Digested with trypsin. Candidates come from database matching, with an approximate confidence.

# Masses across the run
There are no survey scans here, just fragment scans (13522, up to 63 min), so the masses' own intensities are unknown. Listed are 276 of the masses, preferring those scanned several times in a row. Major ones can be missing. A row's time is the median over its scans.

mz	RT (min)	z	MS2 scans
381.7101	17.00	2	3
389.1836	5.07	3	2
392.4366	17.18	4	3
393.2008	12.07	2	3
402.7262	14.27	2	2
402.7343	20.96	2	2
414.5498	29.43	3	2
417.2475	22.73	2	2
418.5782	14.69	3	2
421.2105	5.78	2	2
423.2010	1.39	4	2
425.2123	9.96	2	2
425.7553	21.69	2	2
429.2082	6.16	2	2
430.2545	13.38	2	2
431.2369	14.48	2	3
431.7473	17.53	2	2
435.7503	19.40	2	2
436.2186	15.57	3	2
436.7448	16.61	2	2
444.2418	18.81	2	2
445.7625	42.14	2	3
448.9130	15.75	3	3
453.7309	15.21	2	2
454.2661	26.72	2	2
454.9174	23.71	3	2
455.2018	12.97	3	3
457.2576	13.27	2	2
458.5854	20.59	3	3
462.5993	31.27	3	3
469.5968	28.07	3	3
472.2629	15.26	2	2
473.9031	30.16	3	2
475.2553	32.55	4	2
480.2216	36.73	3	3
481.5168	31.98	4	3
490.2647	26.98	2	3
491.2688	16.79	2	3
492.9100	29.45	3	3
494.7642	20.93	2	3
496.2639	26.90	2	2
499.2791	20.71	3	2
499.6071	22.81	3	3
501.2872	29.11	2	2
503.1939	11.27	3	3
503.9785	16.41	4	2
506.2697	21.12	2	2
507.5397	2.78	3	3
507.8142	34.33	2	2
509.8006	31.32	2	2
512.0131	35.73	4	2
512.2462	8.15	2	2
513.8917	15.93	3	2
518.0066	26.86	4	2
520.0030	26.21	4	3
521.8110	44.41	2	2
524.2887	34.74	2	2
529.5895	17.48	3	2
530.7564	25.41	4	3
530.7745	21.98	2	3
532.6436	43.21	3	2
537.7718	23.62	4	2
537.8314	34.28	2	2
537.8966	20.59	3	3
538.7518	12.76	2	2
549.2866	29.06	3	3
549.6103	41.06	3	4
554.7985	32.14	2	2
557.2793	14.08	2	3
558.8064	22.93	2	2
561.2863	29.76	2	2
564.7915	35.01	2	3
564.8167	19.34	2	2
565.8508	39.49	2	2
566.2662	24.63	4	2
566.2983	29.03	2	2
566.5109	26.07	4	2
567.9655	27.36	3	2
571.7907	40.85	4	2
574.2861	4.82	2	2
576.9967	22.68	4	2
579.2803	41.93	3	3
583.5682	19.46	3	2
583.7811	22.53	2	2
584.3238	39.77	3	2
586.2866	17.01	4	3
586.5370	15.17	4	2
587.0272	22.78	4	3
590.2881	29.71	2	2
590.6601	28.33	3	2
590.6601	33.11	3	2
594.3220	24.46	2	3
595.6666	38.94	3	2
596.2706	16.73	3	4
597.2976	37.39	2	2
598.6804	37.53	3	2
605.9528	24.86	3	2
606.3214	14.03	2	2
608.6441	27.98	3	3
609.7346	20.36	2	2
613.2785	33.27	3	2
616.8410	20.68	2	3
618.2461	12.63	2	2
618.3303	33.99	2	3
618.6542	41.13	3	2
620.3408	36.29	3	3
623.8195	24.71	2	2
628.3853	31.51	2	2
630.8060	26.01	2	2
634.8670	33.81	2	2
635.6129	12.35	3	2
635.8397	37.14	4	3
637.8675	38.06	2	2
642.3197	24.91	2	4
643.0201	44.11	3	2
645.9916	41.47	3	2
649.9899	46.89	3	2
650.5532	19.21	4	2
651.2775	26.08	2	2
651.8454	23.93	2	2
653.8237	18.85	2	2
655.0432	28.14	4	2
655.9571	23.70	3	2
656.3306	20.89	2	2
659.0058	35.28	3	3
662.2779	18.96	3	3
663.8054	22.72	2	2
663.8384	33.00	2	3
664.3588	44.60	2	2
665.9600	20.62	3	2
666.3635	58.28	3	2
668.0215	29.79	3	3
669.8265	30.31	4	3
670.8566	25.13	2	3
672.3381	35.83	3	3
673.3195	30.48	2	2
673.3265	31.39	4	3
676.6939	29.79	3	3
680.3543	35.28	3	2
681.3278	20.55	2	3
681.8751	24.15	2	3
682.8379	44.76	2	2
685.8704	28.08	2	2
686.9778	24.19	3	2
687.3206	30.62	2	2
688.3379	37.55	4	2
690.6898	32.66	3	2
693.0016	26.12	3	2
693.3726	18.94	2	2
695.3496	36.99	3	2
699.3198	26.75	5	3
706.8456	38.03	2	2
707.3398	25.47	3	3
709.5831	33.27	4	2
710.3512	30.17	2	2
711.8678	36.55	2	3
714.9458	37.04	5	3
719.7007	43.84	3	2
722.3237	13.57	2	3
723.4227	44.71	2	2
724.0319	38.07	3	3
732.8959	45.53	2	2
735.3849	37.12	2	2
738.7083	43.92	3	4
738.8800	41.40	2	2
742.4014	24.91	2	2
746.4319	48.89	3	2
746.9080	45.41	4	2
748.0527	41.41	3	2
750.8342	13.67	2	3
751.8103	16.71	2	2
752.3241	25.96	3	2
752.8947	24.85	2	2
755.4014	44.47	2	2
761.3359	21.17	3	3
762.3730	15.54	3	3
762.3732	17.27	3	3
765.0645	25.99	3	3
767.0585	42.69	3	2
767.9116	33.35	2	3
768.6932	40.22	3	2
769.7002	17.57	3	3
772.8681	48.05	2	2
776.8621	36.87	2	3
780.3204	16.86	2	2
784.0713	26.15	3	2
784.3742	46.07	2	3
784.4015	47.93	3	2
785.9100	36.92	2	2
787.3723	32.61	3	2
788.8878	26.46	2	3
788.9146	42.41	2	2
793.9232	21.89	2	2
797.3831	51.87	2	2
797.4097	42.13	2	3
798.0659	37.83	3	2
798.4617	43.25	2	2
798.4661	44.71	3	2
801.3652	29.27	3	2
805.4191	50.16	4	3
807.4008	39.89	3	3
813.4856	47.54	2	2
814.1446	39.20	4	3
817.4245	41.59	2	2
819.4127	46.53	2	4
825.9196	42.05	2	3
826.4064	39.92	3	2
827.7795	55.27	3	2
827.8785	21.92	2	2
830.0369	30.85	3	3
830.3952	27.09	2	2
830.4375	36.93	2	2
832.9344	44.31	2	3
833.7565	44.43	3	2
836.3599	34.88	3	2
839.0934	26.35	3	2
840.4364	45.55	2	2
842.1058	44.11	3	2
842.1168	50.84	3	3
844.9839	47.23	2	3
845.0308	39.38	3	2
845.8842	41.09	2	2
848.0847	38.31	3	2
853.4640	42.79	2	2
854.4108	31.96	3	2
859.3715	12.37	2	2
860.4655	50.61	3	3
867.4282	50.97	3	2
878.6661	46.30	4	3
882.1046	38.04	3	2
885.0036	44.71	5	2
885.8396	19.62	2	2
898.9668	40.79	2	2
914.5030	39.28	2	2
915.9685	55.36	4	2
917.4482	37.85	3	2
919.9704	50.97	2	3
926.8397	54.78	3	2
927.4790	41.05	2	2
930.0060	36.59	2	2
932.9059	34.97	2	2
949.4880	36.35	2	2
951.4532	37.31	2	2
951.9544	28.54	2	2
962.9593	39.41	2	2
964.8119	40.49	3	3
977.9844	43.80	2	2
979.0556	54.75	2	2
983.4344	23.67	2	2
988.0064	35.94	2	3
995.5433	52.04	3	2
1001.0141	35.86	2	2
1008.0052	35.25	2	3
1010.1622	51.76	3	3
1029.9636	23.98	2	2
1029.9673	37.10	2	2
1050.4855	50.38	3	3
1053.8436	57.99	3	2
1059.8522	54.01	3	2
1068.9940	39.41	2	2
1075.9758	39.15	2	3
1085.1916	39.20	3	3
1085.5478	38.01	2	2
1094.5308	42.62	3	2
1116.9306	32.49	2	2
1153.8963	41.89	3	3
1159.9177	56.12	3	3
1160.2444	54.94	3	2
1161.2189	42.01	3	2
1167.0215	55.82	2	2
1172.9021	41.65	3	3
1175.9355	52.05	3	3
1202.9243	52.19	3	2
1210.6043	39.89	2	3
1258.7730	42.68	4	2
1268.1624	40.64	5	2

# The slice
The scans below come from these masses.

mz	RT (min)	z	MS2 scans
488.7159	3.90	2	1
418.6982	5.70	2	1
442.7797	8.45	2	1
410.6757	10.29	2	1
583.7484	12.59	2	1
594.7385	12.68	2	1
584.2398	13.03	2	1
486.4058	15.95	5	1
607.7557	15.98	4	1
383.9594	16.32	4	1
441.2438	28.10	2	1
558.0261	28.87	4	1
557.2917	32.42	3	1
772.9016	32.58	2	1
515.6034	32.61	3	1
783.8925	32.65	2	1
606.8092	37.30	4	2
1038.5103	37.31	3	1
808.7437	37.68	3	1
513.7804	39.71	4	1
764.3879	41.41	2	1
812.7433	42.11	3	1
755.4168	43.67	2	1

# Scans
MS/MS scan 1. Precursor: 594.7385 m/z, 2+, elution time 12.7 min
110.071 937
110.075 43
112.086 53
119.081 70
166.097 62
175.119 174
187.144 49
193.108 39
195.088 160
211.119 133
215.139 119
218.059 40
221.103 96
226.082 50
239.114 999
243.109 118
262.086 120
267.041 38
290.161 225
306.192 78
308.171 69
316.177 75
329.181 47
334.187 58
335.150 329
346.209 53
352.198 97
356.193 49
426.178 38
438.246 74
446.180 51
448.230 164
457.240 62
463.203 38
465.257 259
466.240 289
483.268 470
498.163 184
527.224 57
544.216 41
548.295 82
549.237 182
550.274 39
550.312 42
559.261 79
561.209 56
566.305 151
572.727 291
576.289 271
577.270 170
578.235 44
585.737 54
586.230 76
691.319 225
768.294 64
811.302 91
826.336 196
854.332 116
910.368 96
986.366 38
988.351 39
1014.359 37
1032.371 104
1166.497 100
Proposed peptide: TC[Carbamidomethyl]VDINEC[Carbamidomethyl]R with a sodium ion in place of a proton (+21.982 Da) (unlocalised) (confidence 0.90)
What each peak is: 112.09: imm. R-NH3, 175.12: y1, 262.09: b2, 335.15: y2, 446.18: y3-H2O, 498.16: b4, 544.22: y8++, 561.21: y4-NH3, 578.24: y4, 585.74: p-H2O++, 586.23: p-NH3++, 691.32: y5, 811.30: y6-NH3, 826.34: a7, 854.33: b7, 910.37: y7-NH3, 986.37: a8, 1014.36: b8

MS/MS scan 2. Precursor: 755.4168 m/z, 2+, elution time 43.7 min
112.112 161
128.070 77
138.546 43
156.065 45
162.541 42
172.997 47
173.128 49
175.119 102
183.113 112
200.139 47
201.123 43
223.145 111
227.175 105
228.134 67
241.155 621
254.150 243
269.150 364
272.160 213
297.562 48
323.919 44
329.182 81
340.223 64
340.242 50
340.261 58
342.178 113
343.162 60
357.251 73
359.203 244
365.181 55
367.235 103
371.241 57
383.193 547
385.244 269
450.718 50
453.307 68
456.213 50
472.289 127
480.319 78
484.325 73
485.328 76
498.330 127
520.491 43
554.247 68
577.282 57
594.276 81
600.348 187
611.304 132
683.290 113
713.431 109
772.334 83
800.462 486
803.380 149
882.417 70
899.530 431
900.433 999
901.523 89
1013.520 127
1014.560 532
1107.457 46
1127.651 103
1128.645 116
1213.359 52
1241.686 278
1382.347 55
Proposed peptide: [Delta:H(2)C(2)]-ELNLDVSIQLPSR (confidence 0.45); alternatively [Delta:H(2)C(2)]-ELNLDVSLQLPSR (confidence 0.45)
What each peak is for the first candidate: 128.07: a1, 156.07: b1, 173.13: internal SI-CO, 175.12: y1, 183.11: internal SI-H2O, 200.14: internal LN-CO, 201.12: internal SI, 228.13: internal LN, 241.16: a2, 269.15: b2, 329.18: internal SIQ, 342.18: y3-NH3, 343.16: internal NLD, 359.20: y3, 365.18: b3-H2O, 383.19: b3, 472.29: y4, 594.28: b5-NH3, 600.35: y5, 611.30: b5, 713.43: y6, 800.46: y7, 899.53: y8, 1014.56: y9, 1127.65: y10, 1128.65: y10 iso1, 1241.69: y11

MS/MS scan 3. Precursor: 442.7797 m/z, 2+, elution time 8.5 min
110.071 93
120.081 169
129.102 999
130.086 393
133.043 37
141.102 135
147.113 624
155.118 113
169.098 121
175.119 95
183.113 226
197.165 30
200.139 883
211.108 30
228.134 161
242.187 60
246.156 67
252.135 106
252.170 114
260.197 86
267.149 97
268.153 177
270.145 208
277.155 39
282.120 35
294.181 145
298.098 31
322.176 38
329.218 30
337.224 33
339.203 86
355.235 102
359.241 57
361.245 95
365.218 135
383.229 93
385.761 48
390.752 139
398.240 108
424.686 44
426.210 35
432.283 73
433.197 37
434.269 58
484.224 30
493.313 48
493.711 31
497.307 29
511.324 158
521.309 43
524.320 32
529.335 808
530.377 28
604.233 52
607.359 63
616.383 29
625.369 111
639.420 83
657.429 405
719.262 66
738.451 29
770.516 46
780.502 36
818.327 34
Proposed peptide: NLKPATIK (confidence 0.90)
What each peak is: 129.10: y1-H2O, 130.09: y1-NH3, 141.10: internal PA-CO, 147.11: y1, 169.10: internal PA, 200.14: a2, 211.11: b2-NH3, 228.13: b2, 242.19: y2-H2O, 252.14: internal PAT-H2O, 260.20: y2, 270.15: internal PAT, 329.22: y6++, 339.20: b3-NH3, 361.25: y3, 383.23: internal PATI, 385.76: y7++, 398.24: internal KPAT, 432.28: y4, 434.27: p-NH3++, 511.32: y5-H2O, 524.32: b5, 529.34: y5, 607.36: b6-H2O, 625.37: b6, 639.42: y6-H2O, 657.43: y6, 738.45: b7, 770.52: y7

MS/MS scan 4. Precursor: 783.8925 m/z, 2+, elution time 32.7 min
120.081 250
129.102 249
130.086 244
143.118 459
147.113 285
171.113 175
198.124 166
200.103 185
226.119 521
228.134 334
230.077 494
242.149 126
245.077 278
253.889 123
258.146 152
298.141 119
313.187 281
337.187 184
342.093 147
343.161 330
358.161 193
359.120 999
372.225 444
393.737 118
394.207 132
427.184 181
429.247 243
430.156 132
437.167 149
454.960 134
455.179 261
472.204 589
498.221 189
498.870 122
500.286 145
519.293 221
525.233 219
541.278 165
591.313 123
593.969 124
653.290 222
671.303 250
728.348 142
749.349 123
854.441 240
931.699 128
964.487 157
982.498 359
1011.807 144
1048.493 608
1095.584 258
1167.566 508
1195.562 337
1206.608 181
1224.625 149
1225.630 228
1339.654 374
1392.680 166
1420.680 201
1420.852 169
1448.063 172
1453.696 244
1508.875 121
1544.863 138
Proposed peptide: INDEIQALEFPQK, carrying a sodium ion in place of a proton (+21.982 Da) at an undetermined site (confidence 0.90)
What each peak is: 120.08: imm. F, 129.10: y1-H2O, 130.09: y1-NH3, 147.11: y1, 198.12: internal PQ-CO, 200.10: internal QA, 226.12: internal PQ, 228.13: b2, 230.08: internal ND, 242.15: internal IQ, 245.08: internal DE, 258.15: y2-NH3, 313.19: internal IQA, 343.16: b3, 358.16: internal DEI, 359.12: internal NDE, 372.23: y3, 455.18: b4-NH3, 472.20: b4, 519.29: y4, 653.29: y5-NH3, 854.44: y7, 964.49: y8-H2O, 982.50: y8, 1048.49: b9, 1095.58: y9, 1167.57: a10, 1195.56: b10, 1206.61: y10-H2O, 1224.63: y10, 1339.65: y11, 1392.68: a12, 1420.68: b12, 1453.70: y12

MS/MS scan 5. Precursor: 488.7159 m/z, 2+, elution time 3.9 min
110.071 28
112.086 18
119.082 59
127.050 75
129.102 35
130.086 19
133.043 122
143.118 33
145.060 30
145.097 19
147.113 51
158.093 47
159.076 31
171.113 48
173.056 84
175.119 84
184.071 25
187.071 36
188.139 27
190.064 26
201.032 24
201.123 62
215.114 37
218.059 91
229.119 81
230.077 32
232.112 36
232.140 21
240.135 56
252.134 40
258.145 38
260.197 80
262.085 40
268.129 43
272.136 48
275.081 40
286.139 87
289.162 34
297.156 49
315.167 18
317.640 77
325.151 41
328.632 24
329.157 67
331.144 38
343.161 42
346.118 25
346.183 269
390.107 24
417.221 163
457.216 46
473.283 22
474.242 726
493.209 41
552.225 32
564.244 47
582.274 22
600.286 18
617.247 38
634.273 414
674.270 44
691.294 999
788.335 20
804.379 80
Proposed peptide: GDLGC[Carbamidomethyl]GAGGGR (confidence 0.99)
What each peak is: 112.09: imm. R-NH3, 133.04: imm. C(cam), 143.12: internal LG-CO, 145.06: a2, 158.09: y1-NH3, 171.11: internal LG, 173.06: b2, 175.12: y1, 190.06: internal GC[Carbamidomethyl]-CO, 201.12: internal DL-CO, 215.11: y2-NH3, 218.06: internal GC[Carbamidomethyl], 229.12: internal DL, 232.14: y2, 258.15: a3, 268.13: b3-H2O, 272.14: y3-NH3, 275.08: internal GC[Carbamidomethyl]G, 286.14: b3, 289.16: y3, 315.17: a4, 317.64: y7++, 325.15: b4-H2O, 329.16: y4-NH3, 331.14: internal LGC[Carbamidomethyl], 343.16: b4, 346.12: internal GC[Carbamidomethyl]GA, 346.18: y4, 417.22: y5, 457.22: y6-NH3, 474.24: y6, 617.25: y7-NH3, 634.27: y7, 674.27: y8-NH3, 691.29: y8, 804.38: y9

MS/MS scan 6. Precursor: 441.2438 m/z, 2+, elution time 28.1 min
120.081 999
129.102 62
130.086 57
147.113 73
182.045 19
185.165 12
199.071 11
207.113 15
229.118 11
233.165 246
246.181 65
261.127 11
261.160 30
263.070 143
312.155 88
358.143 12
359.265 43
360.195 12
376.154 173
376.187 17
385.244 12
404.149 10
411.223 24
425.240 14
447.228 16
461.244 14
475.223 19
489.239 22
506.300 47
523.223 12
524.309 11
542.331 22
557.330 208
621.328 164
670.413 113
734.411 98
Proposed peptide: FLDM[Oxidation]LVK (confidence 0.99)
What each peak is: 120.08: imm. F, 129.10: y1-H2O, 130.09: y1-NH3, 147.11: y1, 229.12: internal LD, 233.17: a2, 246.18: y2, 261.13: internal M[Oxidation]L, 261.16: b2, 263.07: internal DM[Oxidation], 359.27: y3, 360.20: internal M[Oxidation]LV, 376.15: internal LDM[Oxidation], 376.19: b3, 475.22: internal DM[Oxidation]LV, 489.24: internal LDM[Oxidation]L, 506.30: y4, 523.22: b4, 557.33: y5-CH4SO, 621.33: y5, 670.41: y6-CH4SO, 734.41: y6

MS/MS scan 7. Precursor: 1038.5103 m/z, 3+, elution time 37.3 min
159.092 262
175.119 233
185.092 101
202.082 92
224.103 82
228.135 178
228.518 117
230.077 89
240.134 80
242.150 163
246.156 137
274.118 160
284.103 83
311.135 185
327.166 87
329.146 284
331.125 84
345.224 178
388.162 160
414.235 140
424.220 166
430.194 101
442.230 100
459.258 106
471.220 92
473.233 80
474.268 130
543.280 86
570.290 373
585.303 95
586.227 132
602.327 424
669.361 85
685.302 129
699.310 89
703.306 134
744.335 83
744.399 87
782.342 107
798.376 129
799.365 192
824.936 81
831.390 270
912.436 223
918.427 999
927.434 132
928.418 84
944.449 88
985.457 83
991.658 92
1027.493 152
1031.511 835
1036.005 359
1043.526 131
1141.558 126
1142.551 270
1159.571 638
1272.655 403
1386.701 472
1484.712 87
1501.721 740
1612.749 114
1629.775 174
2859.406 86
Proposed peptide: ISWNSEVQVPSGSLQN[Deamidated]NIQLSNDQEVAR (confidence 0.90); alternatively ISWNSEVQVPSGSLQNN[Deamidated]IQLSNDQEVAR (confidence 0.05)
What each peak is for the first candidate: 159.09: imm. W, 175.12: y1, 185.09: internal PS, 202.08: internal NS, 228.14: internal VQ, 230.08: internal N[Deamidated]N, 242.15: internal LQ, 246.16: y2, 274.12: internal SW, 329.15: internal PSGS, 331.13: internal NSE, 345.22: y3, 388.16: internal SWN, 430.19: internal NSEV, 442.23: internal PSGSL, 471.22: internal LQN[Deamidated]N, 474.27: y4, 570.29: internal PSGSLQ, 585.30: y5-NH3, 602.33: y5, 699.31: b6-H2O, 798.38: b7-H2O, 799.37: b7-NH3, 831.39: y7, 918.43: y8, 944.45: b8, 1027.49: y19-NH3++, 1031.51: y9, 1036.01: y19++, 1043.53: b9, 1141.56: y10-H2O, 1142.55: y10-NH3, 1159.57: y10, 1272.66: y11, 1386.70: y12, 1501.72: y13, 1612.75: y14-NH3, 1629.78: y14

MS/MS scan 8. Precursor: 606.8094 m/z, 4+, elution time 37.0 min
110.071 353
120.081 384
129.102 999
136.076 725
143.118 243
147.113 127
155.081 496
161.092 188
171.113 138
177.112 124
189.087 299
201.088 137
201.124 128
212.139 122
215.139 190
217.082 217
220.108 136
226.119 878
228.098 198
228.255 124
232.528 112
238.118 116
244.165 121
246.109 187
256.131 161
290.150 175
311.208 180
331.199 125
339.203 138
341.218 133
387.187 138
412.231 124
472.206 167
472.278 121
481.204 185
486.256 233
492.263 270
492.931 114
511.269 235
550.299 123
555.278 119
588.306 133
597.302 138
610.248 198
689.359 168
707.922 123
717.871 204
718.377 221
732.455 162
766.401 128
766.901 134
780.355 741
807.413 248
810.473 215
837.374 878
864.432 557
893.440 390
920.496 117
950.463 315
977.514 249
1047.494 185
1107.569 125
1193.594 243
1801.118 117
Proposed peptide: AVEHLDDLPGALSELSDLHAH[Carbamidomethyl]K (confidence 0.45); alternatively AVEHLDDLPGALSELSD[Carbamidomethyl]LHAHK (confidence 0.15); alternatively AVEHLDDLPGALSE[Carbamidomethyl]LSDLHAHK (confidence 0.05)
What each peak is for the first candidate: 110.07: imm. H, 129.10: y1-H2O, 143.12: a2, 147.11: y1, 171.11: b2, 226.12: internal PGA, 339.20: internal LPGA, 412.23: y3, 481.20: internal HLDD, 511.27: y14+++, 550.30: b5, 555.28: internal PGALSE, 597.30: y10++, 689.36: y12++, 717.87: y13++, 718.38: y13++ iso1, 766.40: y14++, 766.90: y14++ iso1, 780.36: b7, 864.43: y7, 893.44: b8, 977.51: y8, 1193.59: y10

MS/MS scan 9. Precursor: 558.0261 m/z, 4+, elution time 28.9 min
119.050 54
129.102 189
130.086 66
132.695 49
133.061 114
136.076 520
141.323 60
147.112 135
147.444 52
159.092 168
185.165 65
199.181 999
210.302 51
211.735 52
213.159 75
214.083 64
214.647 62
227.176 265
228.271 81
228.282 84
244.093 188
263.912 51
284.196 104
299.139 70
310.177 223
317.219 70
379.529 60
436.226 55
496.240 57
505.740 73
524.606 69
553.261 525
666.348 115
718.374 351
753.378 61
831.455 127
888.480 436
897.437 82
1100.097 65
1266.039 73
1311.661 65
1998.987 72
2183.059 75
Proposed peptide: LIDQYGTHYLQSGSLGGEYK (confidence 0.90)
What each peak is: 129.10: y1-H2O, 130.09: y1-NH3, 136.08: imm. Y, 147.11: y1, 199.18: a2, 227.18: b2, 244.09: internal DQ, 310.18: y2, 496.24: y4, 553.26: y5, 666.35: y6, 753.38: y7, 897.44: y9

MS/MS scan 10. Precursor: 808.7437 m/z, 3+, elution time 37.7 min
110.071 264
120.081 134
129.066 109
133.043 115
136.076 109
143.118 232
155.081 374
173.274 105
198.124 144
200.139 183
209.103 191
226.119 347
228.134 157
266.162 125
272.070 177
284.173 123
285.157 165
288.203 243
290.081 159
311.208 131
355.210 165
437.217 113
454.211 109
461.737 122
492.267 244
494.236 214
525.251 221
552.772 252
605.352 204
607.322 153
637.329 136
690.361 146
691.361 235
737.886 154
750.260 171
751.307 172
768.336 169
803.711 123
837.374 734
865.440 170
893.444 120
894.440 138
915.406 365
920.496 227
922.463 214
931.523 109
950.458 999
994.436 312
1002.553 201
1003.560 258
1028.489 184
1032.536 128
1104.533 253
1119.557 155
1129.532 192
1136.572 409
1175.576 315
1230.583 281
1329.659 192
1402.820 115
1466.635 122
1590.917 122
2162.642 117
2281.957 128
Proposed peptide: [Carbamidomethyl]-AVEHLDDLPGALSELSDLHAHK (confidence 0.85)
What each peak is: 110.07: imm. H, 129.07: b1, 155.08: internal PG, 200.14: a2, 209.10: internal HA, 226.12: internal PGA, 228.13: b2, 266.16: y2-H2O, 284.17: y2, 355.21: y3, 437.22: internal DLHA, 492.27: y4, 494.24: b4, 552.77: b10++, 605.35: y5, 607.32: b5, 737.89: y14++, 837.37: b7, 920.50: y8, 922.46: a8, 950.46: b8, 1104.53: b10, 1136.57: y10, 1175.58: b11

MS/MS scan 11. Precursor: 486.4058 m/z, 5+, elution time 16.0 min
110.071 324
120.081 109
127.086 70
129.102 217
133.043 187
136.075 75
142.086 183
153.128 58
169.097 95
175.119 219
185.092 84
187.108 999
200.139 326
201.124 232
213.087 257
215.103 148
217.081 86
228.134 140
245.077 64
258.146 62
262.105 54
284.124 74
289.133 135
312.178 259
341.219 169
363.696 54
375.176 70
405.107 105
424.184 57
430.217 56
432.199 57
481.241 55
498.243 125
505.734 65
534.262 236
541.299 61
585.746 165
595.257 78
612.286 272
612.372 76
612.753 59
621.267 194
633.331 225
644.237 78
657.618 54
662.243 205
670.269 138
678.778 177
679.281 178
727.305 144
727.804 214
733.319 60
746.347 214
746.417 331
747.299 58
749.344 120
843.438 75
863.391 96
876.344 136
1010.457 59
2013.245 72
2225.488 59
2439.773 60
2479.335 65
Proposed peptide: DVDEC[Carbamidomethyl]KEVPDAC[Carbamidomethyl]FNHNGEHR (confidence 0.99)
What each peak is: 110.07: imm. H, 120.08: imm. F, 133.04: imm. C(cam), 175.12: y1, 185.09: internal PD-CO, 187.11: a2, 213.09: internal PD, 215.10: b2, 217.08: internal DE-CO, 245.08: internal DE, 258.15: internal KE, 284.12: internal PDA, 289.13: internal C[Carbamidomethyl]K, 312.18: y2, 375.18: y6++, 405.11: internal DEC[Carbamidomethyl], 432.20: y7++, 498.24: y4, 505.73: y8++, 585.75: y9++, 595.26: y5-NH3, 612.29: y5, 612.75: y10-NH3++, 621.27: y10++, 670.27: y11-NH3++, 678.78: y11++, 679.28: y11++ iso1, 727.31: y12++, 727.80: y12++ iso1, 747.30: b6, 749.34: y6, 863.39: y7, 876.34: b7, 1010.46: y8

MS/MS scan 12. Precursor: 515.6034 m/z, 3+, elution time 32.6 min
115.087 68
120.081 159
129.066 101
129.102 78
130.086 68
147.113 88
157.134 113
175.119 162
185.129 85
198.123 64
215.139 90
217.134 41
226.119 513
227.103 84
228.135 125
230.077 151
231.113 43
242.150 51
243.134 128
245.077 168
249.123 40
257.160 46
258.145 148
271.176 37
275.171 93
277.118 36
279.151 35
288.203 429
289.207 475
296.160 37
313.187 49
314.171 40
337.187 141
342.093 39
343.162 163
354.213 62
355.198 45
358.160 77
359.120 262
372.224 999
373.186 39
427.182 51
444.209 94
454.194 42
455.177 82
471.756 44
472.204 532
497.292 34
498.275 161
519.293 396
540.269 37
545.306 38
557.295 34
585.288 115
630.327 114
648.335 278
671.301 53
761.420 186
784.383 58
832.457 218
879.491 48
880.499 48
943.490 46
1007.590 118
Relative to scan 4, this peptide measures about 21.98 Da lighter. Shared peaks include that scan's b2, b3, b4, y1, y3 and y4. Shifted by that mass: scan 4's y7 to 832.46.
Proposed peptide: INDEIQALEFPQK (confidence 0.99)
What each peak is: 120.08: imm. F, 129.10: y1-H2O, 130.09: y1-NH3, 147.11: y1, 157.13: internal AL-CO, 185.13: internal AL, 198.12: internal PQ-CO, 215.14: internal EI-CO, 226.12: internal PQ, 228.14: b2, 230.08: internal ND, 242.15: internal IQ, 243.13: internal EI, 245.08: internal DE, 249.12: internal EF-CO, 257.16: y2-H2O, 258.15: y2-NH3, 275.17: y2, 277.12: internal EF, 296.16: internal ALE-H2O, 313.19: internal IQA, 314.17: internal ALE, 343.16: b3, 354.21: y3-H2O, 355.20: y3-NH3, 358.16: internal DEI, 359.12: internal NDE, 372.22: y3, 373.19: internal FPQ, 444.21: a4, 454.19: b4-H2O, 455.18: b4-NH3, 471.76: y8-H2O++, 472.20: b4, 519.29: y4, 557.30: a5, 585.29: b5, 630.33: y5-H2O, 648.34: y5, 761.42: y6, 784.38: b7, 832.46: y7, 943.49: y8-NH3

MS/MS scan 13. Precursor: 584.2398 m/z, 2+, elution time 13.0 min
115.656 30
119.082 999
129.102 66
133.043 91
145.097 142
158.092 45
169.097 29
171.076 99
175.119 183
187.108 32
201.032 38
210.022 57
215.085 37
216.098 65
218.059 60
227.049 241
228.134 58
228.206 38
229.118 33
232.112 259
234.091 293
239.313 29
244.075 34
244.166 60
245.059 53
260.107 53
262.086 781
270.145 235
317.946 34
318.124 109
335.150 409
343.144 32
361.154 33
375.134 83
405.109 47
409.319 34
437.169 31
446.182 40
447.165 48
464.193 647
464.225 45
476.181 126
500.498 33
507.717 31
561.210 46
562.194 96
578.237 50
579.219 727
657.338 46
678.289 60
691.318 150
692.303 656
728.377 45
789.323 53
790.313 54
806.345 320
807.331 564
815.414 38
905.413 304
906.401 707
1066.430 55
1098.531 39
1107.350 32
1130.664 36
Compared with scan 1, this peptide measures about 21.00 Da lighter. The peaks in common include scan 1's b2, y1 and y2.
Proposed peptide: TC[Carbamidomethyl]VDIN[Deamidated]EC[Carbamidomethyl]R (confidence 0.99)
What each peak is: 133.04: imm. C(cam), 158.09: y1-NH3, 175.12: y1, 229.12: internal DI, 232.11: internal C[Carbamidomethyl]V-CO, 234.09: a2, 244.08: b2-H2O, 260.11: internal C[Carbamidomethyl]V, 262.09: b2, 318.12: y2-NH3, 335.15: y2, 343.14: b3-H2O, 361.15: b3, 375.13: internal C[Carbamidomethyl]VD, 405.11: internal N[Deamidated]EC[Carbamidomethyl], 446.18: y3-H2O, 447.17: y3-NH3, 464.19: y3, 476.18: b4, 561.21: y4-H2O, 562.19: y4-NH3, 579.22: y4, 692.30: y5, 789.32: y6-H2O, 807.33: y6, 906.40: y7, 1066.43: y8

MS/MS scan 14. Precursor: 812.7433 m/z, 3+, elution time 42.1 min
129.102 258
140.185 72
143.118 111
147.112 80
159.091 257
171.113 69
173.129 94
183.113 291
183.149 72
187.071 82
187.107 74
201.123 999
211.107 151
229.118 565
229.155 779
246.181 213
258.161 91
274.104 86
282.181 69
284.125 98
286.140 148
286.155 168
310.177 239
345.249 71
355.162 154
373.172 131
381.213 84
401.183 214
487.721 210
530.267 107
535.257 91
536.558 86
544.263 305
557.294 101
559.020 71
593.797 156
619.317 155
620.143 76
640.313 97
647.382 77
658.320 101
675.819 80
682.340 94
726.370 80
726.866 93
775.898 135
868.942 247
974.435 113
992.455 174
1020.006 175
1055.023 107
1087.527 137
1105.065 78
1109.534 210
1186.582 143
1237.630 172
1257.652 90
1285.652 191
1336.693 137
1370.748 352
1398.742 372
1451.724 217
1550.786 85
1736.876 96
Proposed peptide: EVVADSVWVDVKDSC[Carbamidomethyl]MGTLVVK (confidence 0.99)
What each peak is: 129.10: y1-H2O, 143.12: internal VA-CO, 147.11: y1, 159.09: imm. W, 171.11: internal VA, 173.13: y3++, 187.07: internal AD, 187.11: internal SV, 201.12: a2, 211.11: b2-H2O, 229.12: b2, 229.16: y2-NH3, 246.18: y2, 258.16: internal VW-CO, 274.10: internal ADS, 286.14: internal VAD, 286.16: internal VW, 310.18: b3-H2O, 345.25: y3, 373.17: internal VADS, 381.21: b4-H2O, 401.18: internal WVD, 619.32: y11++, 682.34: b7-H2O, 726.37: y13++, 726.87: y13++ iso1, 775.90: y14++, 868.94: y15++, 1055.02: y19++, 1109.53: y10, 1237.63: y11, 1336.69: y12, 1451.72: y13, 1550.79: y14, 1736.88: y15

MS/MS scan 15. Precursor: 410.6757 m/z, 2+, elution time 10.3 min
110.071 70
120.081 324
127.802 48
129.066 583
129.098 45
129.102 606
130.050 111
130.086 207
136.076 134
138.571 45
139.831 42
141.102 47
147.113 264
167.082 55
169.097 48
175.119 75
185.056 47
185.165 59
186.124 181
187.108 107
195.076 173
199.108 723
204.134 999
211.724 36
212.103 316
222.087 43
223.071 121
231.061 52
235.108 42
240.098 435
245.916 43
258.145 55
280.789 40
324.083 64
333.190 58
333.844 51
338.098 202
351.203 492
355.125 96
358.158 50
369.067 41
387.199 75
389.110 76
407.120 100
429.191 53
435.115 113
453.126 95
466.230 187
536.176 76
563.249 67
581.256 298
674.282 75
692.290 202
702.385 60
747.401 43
Proposed peptide: [Gln->pyro-Glu]-QQDDFGK (confidence 0.99)
What each peak is: 120.08: imm. F, 129.10: y1-H2O, 130.09: y1-NH3, 147.11: y1, 186.12: y2-H2O, 187.11: y2-NH3, 204.13: y2, 212.10: a2, 222.09: b2-H2O, 223.07: b2-NH3, 231.06: internal DD, 240.10: b2, 333.19: y3-H2O, 338.10: b3-NH3, 351.20: y3, 355.13: b3, 453.13: b4-NH3, 466.23: y4, 563.25: y5-H2O, 581.26: y5, 692.29: y6-NH3

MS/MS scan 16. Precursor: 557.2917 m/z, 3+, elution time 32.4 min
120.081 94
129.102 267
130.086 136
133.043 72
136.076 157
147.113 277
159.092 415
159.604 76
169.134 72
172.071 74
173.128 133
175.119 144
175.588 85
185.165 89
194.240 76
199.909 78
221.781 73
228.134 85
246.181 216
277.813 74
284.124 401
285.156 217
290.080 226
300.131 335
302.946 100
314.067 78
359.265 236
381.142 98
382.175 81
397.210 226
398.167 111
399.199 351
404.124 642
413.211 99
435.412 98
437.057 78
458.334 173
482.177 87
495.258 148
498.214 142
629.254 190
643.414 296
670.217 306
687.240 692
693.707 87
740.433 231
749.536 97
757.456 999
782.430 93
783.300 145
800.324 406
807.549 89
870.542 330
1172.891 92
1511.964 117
Proposed peptide: C[Carbamidomethyl]ENPGELLNGQVIVK (confidence 0.99)
What each peak is: 129.10: y1-H2O, 130.09: y1-NH3, 133.04: a1, 147.11: y1, 172.07: internal NG, 228.13: internal LN, 246.18: y2, 284.12: internal PGE, 285.16: internal LNG, 290.08: b2, 300.13: internal NGQ, 359.27: y3, 397.21: internal PGEL, 398.17: internal ENPG, 399.20: internal NGQV, 404.12: b3, 413.21: internal LNGQ, 458.33: y4, 643.41: y6, 670.22: b6-NH3, 687.24: b6, 740.43: y7-NH3, 757.46: y7, 783.30: b7-NH3, 800.32: b7, 870.54: y8

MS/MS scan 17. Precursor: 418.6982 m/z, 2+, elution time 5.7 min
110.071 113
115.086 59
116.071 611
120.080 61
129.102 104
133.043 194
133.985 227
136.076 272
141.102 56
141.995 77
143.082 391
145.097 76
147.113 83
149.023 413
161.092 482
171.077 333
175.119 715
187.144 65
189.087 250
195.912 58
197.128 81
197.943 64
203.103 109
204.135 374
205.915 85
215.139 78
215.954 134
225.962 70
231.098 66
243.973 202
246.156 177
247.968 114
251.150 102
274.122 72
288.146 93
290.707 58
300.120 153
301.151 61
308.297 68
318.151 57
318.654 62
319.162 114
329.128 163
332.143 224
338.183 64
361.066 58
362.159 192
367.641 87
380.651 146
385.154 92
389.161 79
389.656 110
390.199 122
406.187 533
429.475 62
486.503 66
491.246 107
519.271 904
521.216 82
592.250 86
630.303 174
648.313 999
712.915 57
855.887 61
Proposed peptide: STELC[Carbamidomethyl]AR (confidence 0.90)
What each peak is: 133.04: imm. C(cam), 161.09: a2, 171.08: b2-H2O, 175.12: y1, 189.09: b2, 203.10: internal TE-CO, 231.10: internal TE, 246.16: y2, 274.12: internal LC[Carbamidomethyl], 300.12: b3-H2O, 389.16: y3-NH3, 406.19: y3, 519.27: y4, 630.30: y5-H2O, 648.31: y5

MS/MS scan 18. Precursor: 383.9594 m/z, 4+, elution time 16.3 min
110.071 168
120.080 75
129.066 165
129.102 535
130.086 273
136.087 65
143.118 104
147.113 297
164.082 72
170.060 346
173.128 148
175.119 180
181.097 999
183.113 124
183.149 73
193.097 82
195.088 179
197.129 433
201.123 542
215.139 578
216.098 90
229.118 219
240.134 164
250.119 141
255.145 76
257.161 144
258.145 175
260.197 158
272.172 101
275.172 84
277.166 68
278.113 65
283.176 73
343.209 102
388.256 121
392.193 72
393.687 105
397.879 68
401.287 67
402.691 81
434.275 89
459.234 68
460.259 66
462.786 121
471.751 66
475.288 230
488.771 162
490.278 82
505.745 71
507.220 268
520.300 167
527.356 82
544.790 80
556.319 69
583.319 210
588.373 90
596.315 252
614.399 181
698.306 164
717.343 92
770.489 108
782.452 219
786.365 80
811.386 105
Proposed peptide: VEISQGHGHISLQK (confidence 0.99)
What each peak is: 110.07: imm. H, 129.10: y1-H2O, 130.09: y1-NH3, 147.11: y1, 201.12: a2, 229.12: b2, 257.16: y2-H2O, 258.15: y2-NH3, 275.17: y2, 388.26: y3, 397.88: y11+++, 460.26: y8++, 475.29: y4, 488.77: y9++, 588.37: y5, 596.32: y11++, 782.45: y7

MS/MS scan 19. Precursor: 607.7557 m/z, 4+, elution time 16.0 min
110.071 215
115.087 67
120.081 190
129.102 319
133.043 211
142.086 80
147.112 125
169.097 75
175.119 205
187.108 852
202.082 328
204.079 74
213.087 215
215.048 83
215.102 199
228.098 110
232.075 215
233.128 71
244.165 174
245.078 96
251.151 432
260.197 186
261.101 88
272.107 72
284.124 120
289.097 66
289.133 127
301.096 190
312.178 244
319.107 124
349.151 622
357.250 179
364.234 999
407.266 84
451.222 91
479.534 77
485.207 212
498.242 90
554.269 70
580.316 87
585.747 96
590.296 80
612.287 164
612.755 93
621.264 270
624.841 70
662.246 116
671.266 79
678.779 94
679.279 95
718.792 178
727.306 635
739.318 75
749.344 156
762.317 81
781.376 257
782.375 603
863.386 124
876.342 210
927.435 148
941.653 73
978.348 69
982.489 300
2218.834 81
The same neutral mass as scan 11, at another charge and at about the same time. Recurring here: that scan's y4, y5, y6, y7, y9++, y10++, y11++ and y12++.
Proposed peptide: DVDEC[Carbamidomethyl]KEVPDAC[Carbamidomethyl]FNHNGEHR (confidence 0.99)
What each peak is: 110.07: imm. H, 120.08: imm. F, 133.04: imm. C(cam), 175.12: y1, 187.11: a2, 215.10: b2, 284.12: internal PDA, 312.18: y2, 485.21: y12+++, 498.24: y4, 585.75: y9++, 612.29: y5, 612.76: y10-NH3++, 621.26: y10++, 678.78: y11++, 679.28: y11++ iso1, 718.79: y12-NH3++, 727.31: y12++, 749.34: y6, 863.39: y7, 876.34: b7

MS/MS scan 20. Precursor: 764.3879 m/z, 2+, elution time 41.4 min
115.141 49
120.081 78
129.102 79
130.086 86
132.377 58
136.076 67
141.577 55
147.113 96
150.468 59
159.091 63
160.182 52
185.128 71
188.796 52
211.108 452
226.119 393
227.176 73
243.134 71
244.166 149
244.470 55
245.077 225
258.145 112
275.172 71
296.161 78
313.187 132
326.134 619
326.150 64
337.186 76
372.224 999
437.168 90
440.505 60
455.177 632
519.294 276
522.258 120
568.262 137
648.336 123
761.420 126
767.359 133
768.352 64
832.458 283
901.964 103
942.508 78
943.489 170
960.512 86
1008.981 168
Relative to scan 12, this peptide measures about 17.03 Da lighter. Shared peaks include scan 12's y1, y2, y3, y4, y5, y6 and y7. Moved by the same mass: scan 12's b2 to 211.11, b3 to 326.13, b4 to 455.18, b5 to 568.26, b7 to 767.36.
Proposed peptide: IN[Ammonia-loss]DEIQALEFPQK (confidence 0.75)
What each peak is: 120.08: imm. F, 129.10: y1-H2O, 130.09: y1-NH3, 147.11: y1, 185.13: internal AL, 211.11: b2, 226.12: internal PQ, 243.13: internal EI, 245.08: internal DE, 258.15: y2-NH3, 275.17: y2, 313.19: internal IQA, 326.13: b3, 372.22: y3, 437.17: b4-H2O, 455.18: b4, 519.29: y4, 568.26: b5, 648.34: y5, 761.42: y6, 767.36: b7, 832.46: y7, 942.51: y8-H2O, 943.49: y8-NH3, 960.51: y8

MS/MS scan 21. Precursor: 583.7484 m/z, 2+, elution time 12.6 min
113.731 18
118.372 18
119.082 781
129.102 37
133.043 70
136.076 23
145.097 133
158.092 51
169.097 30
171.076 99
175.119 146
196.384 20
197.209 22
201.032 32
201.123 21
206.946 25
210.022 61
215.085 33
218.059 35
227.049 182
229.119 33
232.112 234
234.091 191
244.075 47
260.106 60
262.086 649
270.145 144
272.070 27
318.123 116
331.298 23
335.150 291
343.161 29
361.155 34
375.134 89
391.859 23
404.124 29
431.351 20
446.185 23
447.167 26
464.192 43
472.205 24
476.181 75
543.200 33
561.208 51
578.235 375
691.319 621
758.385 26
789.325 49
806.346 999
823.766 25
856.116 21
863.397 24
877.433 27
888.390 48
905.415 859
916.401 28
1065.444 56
Relative to scan 13, the neutral mass is about 0.98 Da lighter. Recurring here: scan 13's b2, b3, b4, y1, y2 and y3. Moved by the same mass: scan 13's y4 to 578.24, y5 to 691.32, y6 to 806.35, y7 to 905.42, y8 to 1065.44.
Proposed peptide: TC[Carbamidomethyl]VDINEC[Carbamidomethyl]R (confidence 0.99)
What each peak is: 133.04: imm. C(cam), 158.09: y1-NH3, 175.12: y1, 201.12: internal DI-CO, 229.12: internal DI, 232.11: internal C[Carbamidomethyl]V-CO, 234.09: a2, 244.08: b2-H2O, 260.11: internal C[Carbamidomethyl]V, 262.09: b2, 318.12: y2-NH3, 335.15: y2, 343.16: internal DIN, 361.16: b3, 375.13: internal C[Carbamidomethyl]VD, 404.12: internal NEC[Carbamidomethyl], 446.19: y3-H2O, 447.17: y3-NH3, 464.19: y3, 472.21: internal DINE, 476.18: b4, 561.21: y4-NH3, 578.24: y4, 691.32: y5, 789.33: y6-NH3, 806.35: y6, 888.39: y7-NH3, 905.42: y7, 1065.44: y8

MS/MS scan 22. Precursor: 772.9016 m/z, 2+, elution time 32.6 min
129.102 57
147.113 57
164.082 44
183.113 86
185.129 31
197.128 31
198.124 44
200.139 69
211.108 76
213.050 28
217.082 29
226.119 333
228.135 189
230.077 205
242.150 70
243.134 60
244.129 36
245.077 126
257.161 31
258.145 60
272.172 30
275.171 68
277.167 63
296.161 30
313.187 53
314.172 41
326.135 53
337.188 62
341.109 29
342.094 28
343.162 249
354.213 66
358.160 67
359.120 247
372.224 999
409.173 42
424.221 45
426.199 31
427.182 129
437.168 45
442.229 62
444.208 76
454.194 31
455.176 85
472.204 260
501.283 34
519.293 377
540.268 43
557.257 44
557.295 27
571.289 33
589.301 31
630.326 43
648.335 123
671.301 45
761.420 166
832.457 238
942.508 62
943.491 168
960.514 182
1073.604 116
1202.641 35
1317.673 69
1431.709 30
The same neutral mass as scan 12, at another charge and at about the same time. The peaks in common include scan 12's b4, y1, y2, y3, y4, y5, y6 and y7.
Proposed peptide: INDEIQALEFPQK (confidence 0.99)
What each peak is: 129.10: y1-H2O, 147.11: y1, 185.13: internal AL, 198.12: internal PQ-CO, 200.14: a2, 211.11: b2-NH3, 217.08: internal DE-CO, 226.12: internal PQ, 228.14: b2, 230.08: internal ND, 242.15: internal IQ, 243.13: internal EI, 245.08: internal DE, 257.16: y2-H2O, 258.15: y2-NH3, 275.17: y2, 296.16: internal ALE-H2O, 313.19: internal IQA, 314.17: internal ALE, 326.14: b3-NH3, 341.11: internal NDE-H2O, 343.16: b3, 354.21: y3-H2O, 358.16: internal DEI, 359.12: internal NDE, 372.22: y3, 442.23: internal EIQA, 444.21: a4, 454.19: b4-H2O, 455.18: b4-NH3, 472.20: b4, 501.28: y4-H2O, 519.29: y4, 630.33: y5-H2O, 648.34: y5, 761.42: y6, 832.46: y7, 942.51: y8-H2O, 943.49: y8-NH3, 960.51: y8, 1073.60: y9, 1202.64: y10, 1317.67: y11, 1431.71: y12

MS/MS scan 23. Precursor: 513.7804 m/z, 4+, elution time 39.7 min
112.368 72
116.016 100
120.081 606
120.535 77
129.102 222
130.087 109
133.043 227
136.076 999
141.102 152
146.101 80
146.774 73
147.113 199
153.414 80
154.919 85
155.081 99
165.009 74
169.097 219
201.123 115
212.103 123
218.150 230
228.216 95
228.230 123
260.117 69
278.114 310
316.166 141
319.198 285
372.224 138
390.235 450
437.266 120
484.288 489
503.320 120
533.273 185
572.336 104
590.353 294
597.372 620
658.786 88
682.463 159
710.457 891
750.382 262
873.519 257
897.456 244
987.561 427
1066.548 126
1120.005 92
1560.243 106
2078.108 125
Proposed peptide: VRVELLYNPAFC[Carbamidomethyl]SLATAK (confidence 0.99)
What each peak is: 120.08: b2-NH3++, 129.10: y1-H2O, 130.09: y1-NH3, 133.04: imm. C(cam), 136.08: imm. Y, 141.10: internal PA-CO, 147.11: y1, 169.10: internal PA, 201.12: y2-NH3, 212.10: internal NP, 218.15: y2, 278.11: internal YN, 316.17: internal PAF, 319.20: y3, 372.22: y4-H2O, 390.24: y4, 437.27: b7++, 484.29: b4, 503.32: y5, 533.27: y10++, 572.34: y6-H2O, 590.35: y6, 597.37: b5, 682.46: a6, 710.46: b6, 750.38: y7, 873.52: b7, 897.46: y8, 987.56: b8

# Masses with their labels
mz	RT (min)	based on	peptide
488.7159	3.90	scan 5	GDLGC[Carbamidomethyl]GAGGGR
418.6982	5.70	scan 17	STELC[Carbamidomethyl]AR
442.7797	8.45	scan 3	NLKPATIK
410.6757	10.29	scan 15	[Gln->pyro-Glu]-QQDDFGK
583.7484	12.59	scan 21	TC[Carbamidomethyl]VDINEC[Carbamidomethyl]R
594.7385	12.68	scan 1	TC[Carbamidomethyl]VDINEC[Carbamidomethyl]R with a sodium ion in place of a proton (+21.982 Da) (unlocalised)
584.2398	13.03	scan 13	TC[Carbamidomethyl]VDIN[Deamidated]EC[Carbamidomethyl]R
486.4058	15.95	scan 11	DVDEC[Carbamidomethyl]KEVPDAC[Carbamidomethyl]FNHNGEHR
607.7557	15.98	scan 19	DVDEC[Carbamidomethyl]KEVPDAC[Carbamidomethyl]FNHNGEHR
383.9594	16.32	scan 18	VEISQGHGHISLQK
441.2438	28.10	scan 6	FLDM[Oxidation]LVK
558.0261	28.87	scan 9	LIDQYGTHYLQSGSLGGEYK
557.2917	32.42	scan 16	C[Carbamidomethyl]ENPGELLNGQVIVK
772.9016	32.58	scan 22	INDEIQALEFPQK
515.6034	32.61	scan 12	INDEIQALEFPQK
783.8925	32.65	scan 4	INDEIQALEFPQK plus a sodium ion in place of a proton (+21.982 Da), site not determined
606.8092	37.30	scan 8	AVEHLDDLPGALSELSDLHAH[Carbamidomethyl]K (only a guess)
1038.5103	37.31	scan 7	ISWNSEVQVPSGSLQN[Deamidated]NIQLSNDQEVAR (site uncertain)
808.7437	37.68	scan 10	[Carbamidomethyl]-AVEHLDDLPGALSELSDLHAHK
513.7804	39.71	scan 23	VRVELLYNPAFC[Carbamidomethyl]SLATAK
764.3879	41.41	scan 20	IN[Ammonia-loss]DEIQALEFPQK (uncertain)
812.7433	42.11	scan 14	EVVADSVWVDVKDSC[Carbamidomethyl]MGTLVVK
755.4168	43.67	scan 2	[Delta:H(2)C(2)]-ELNLDVSIQLPSR (I or L uncertain)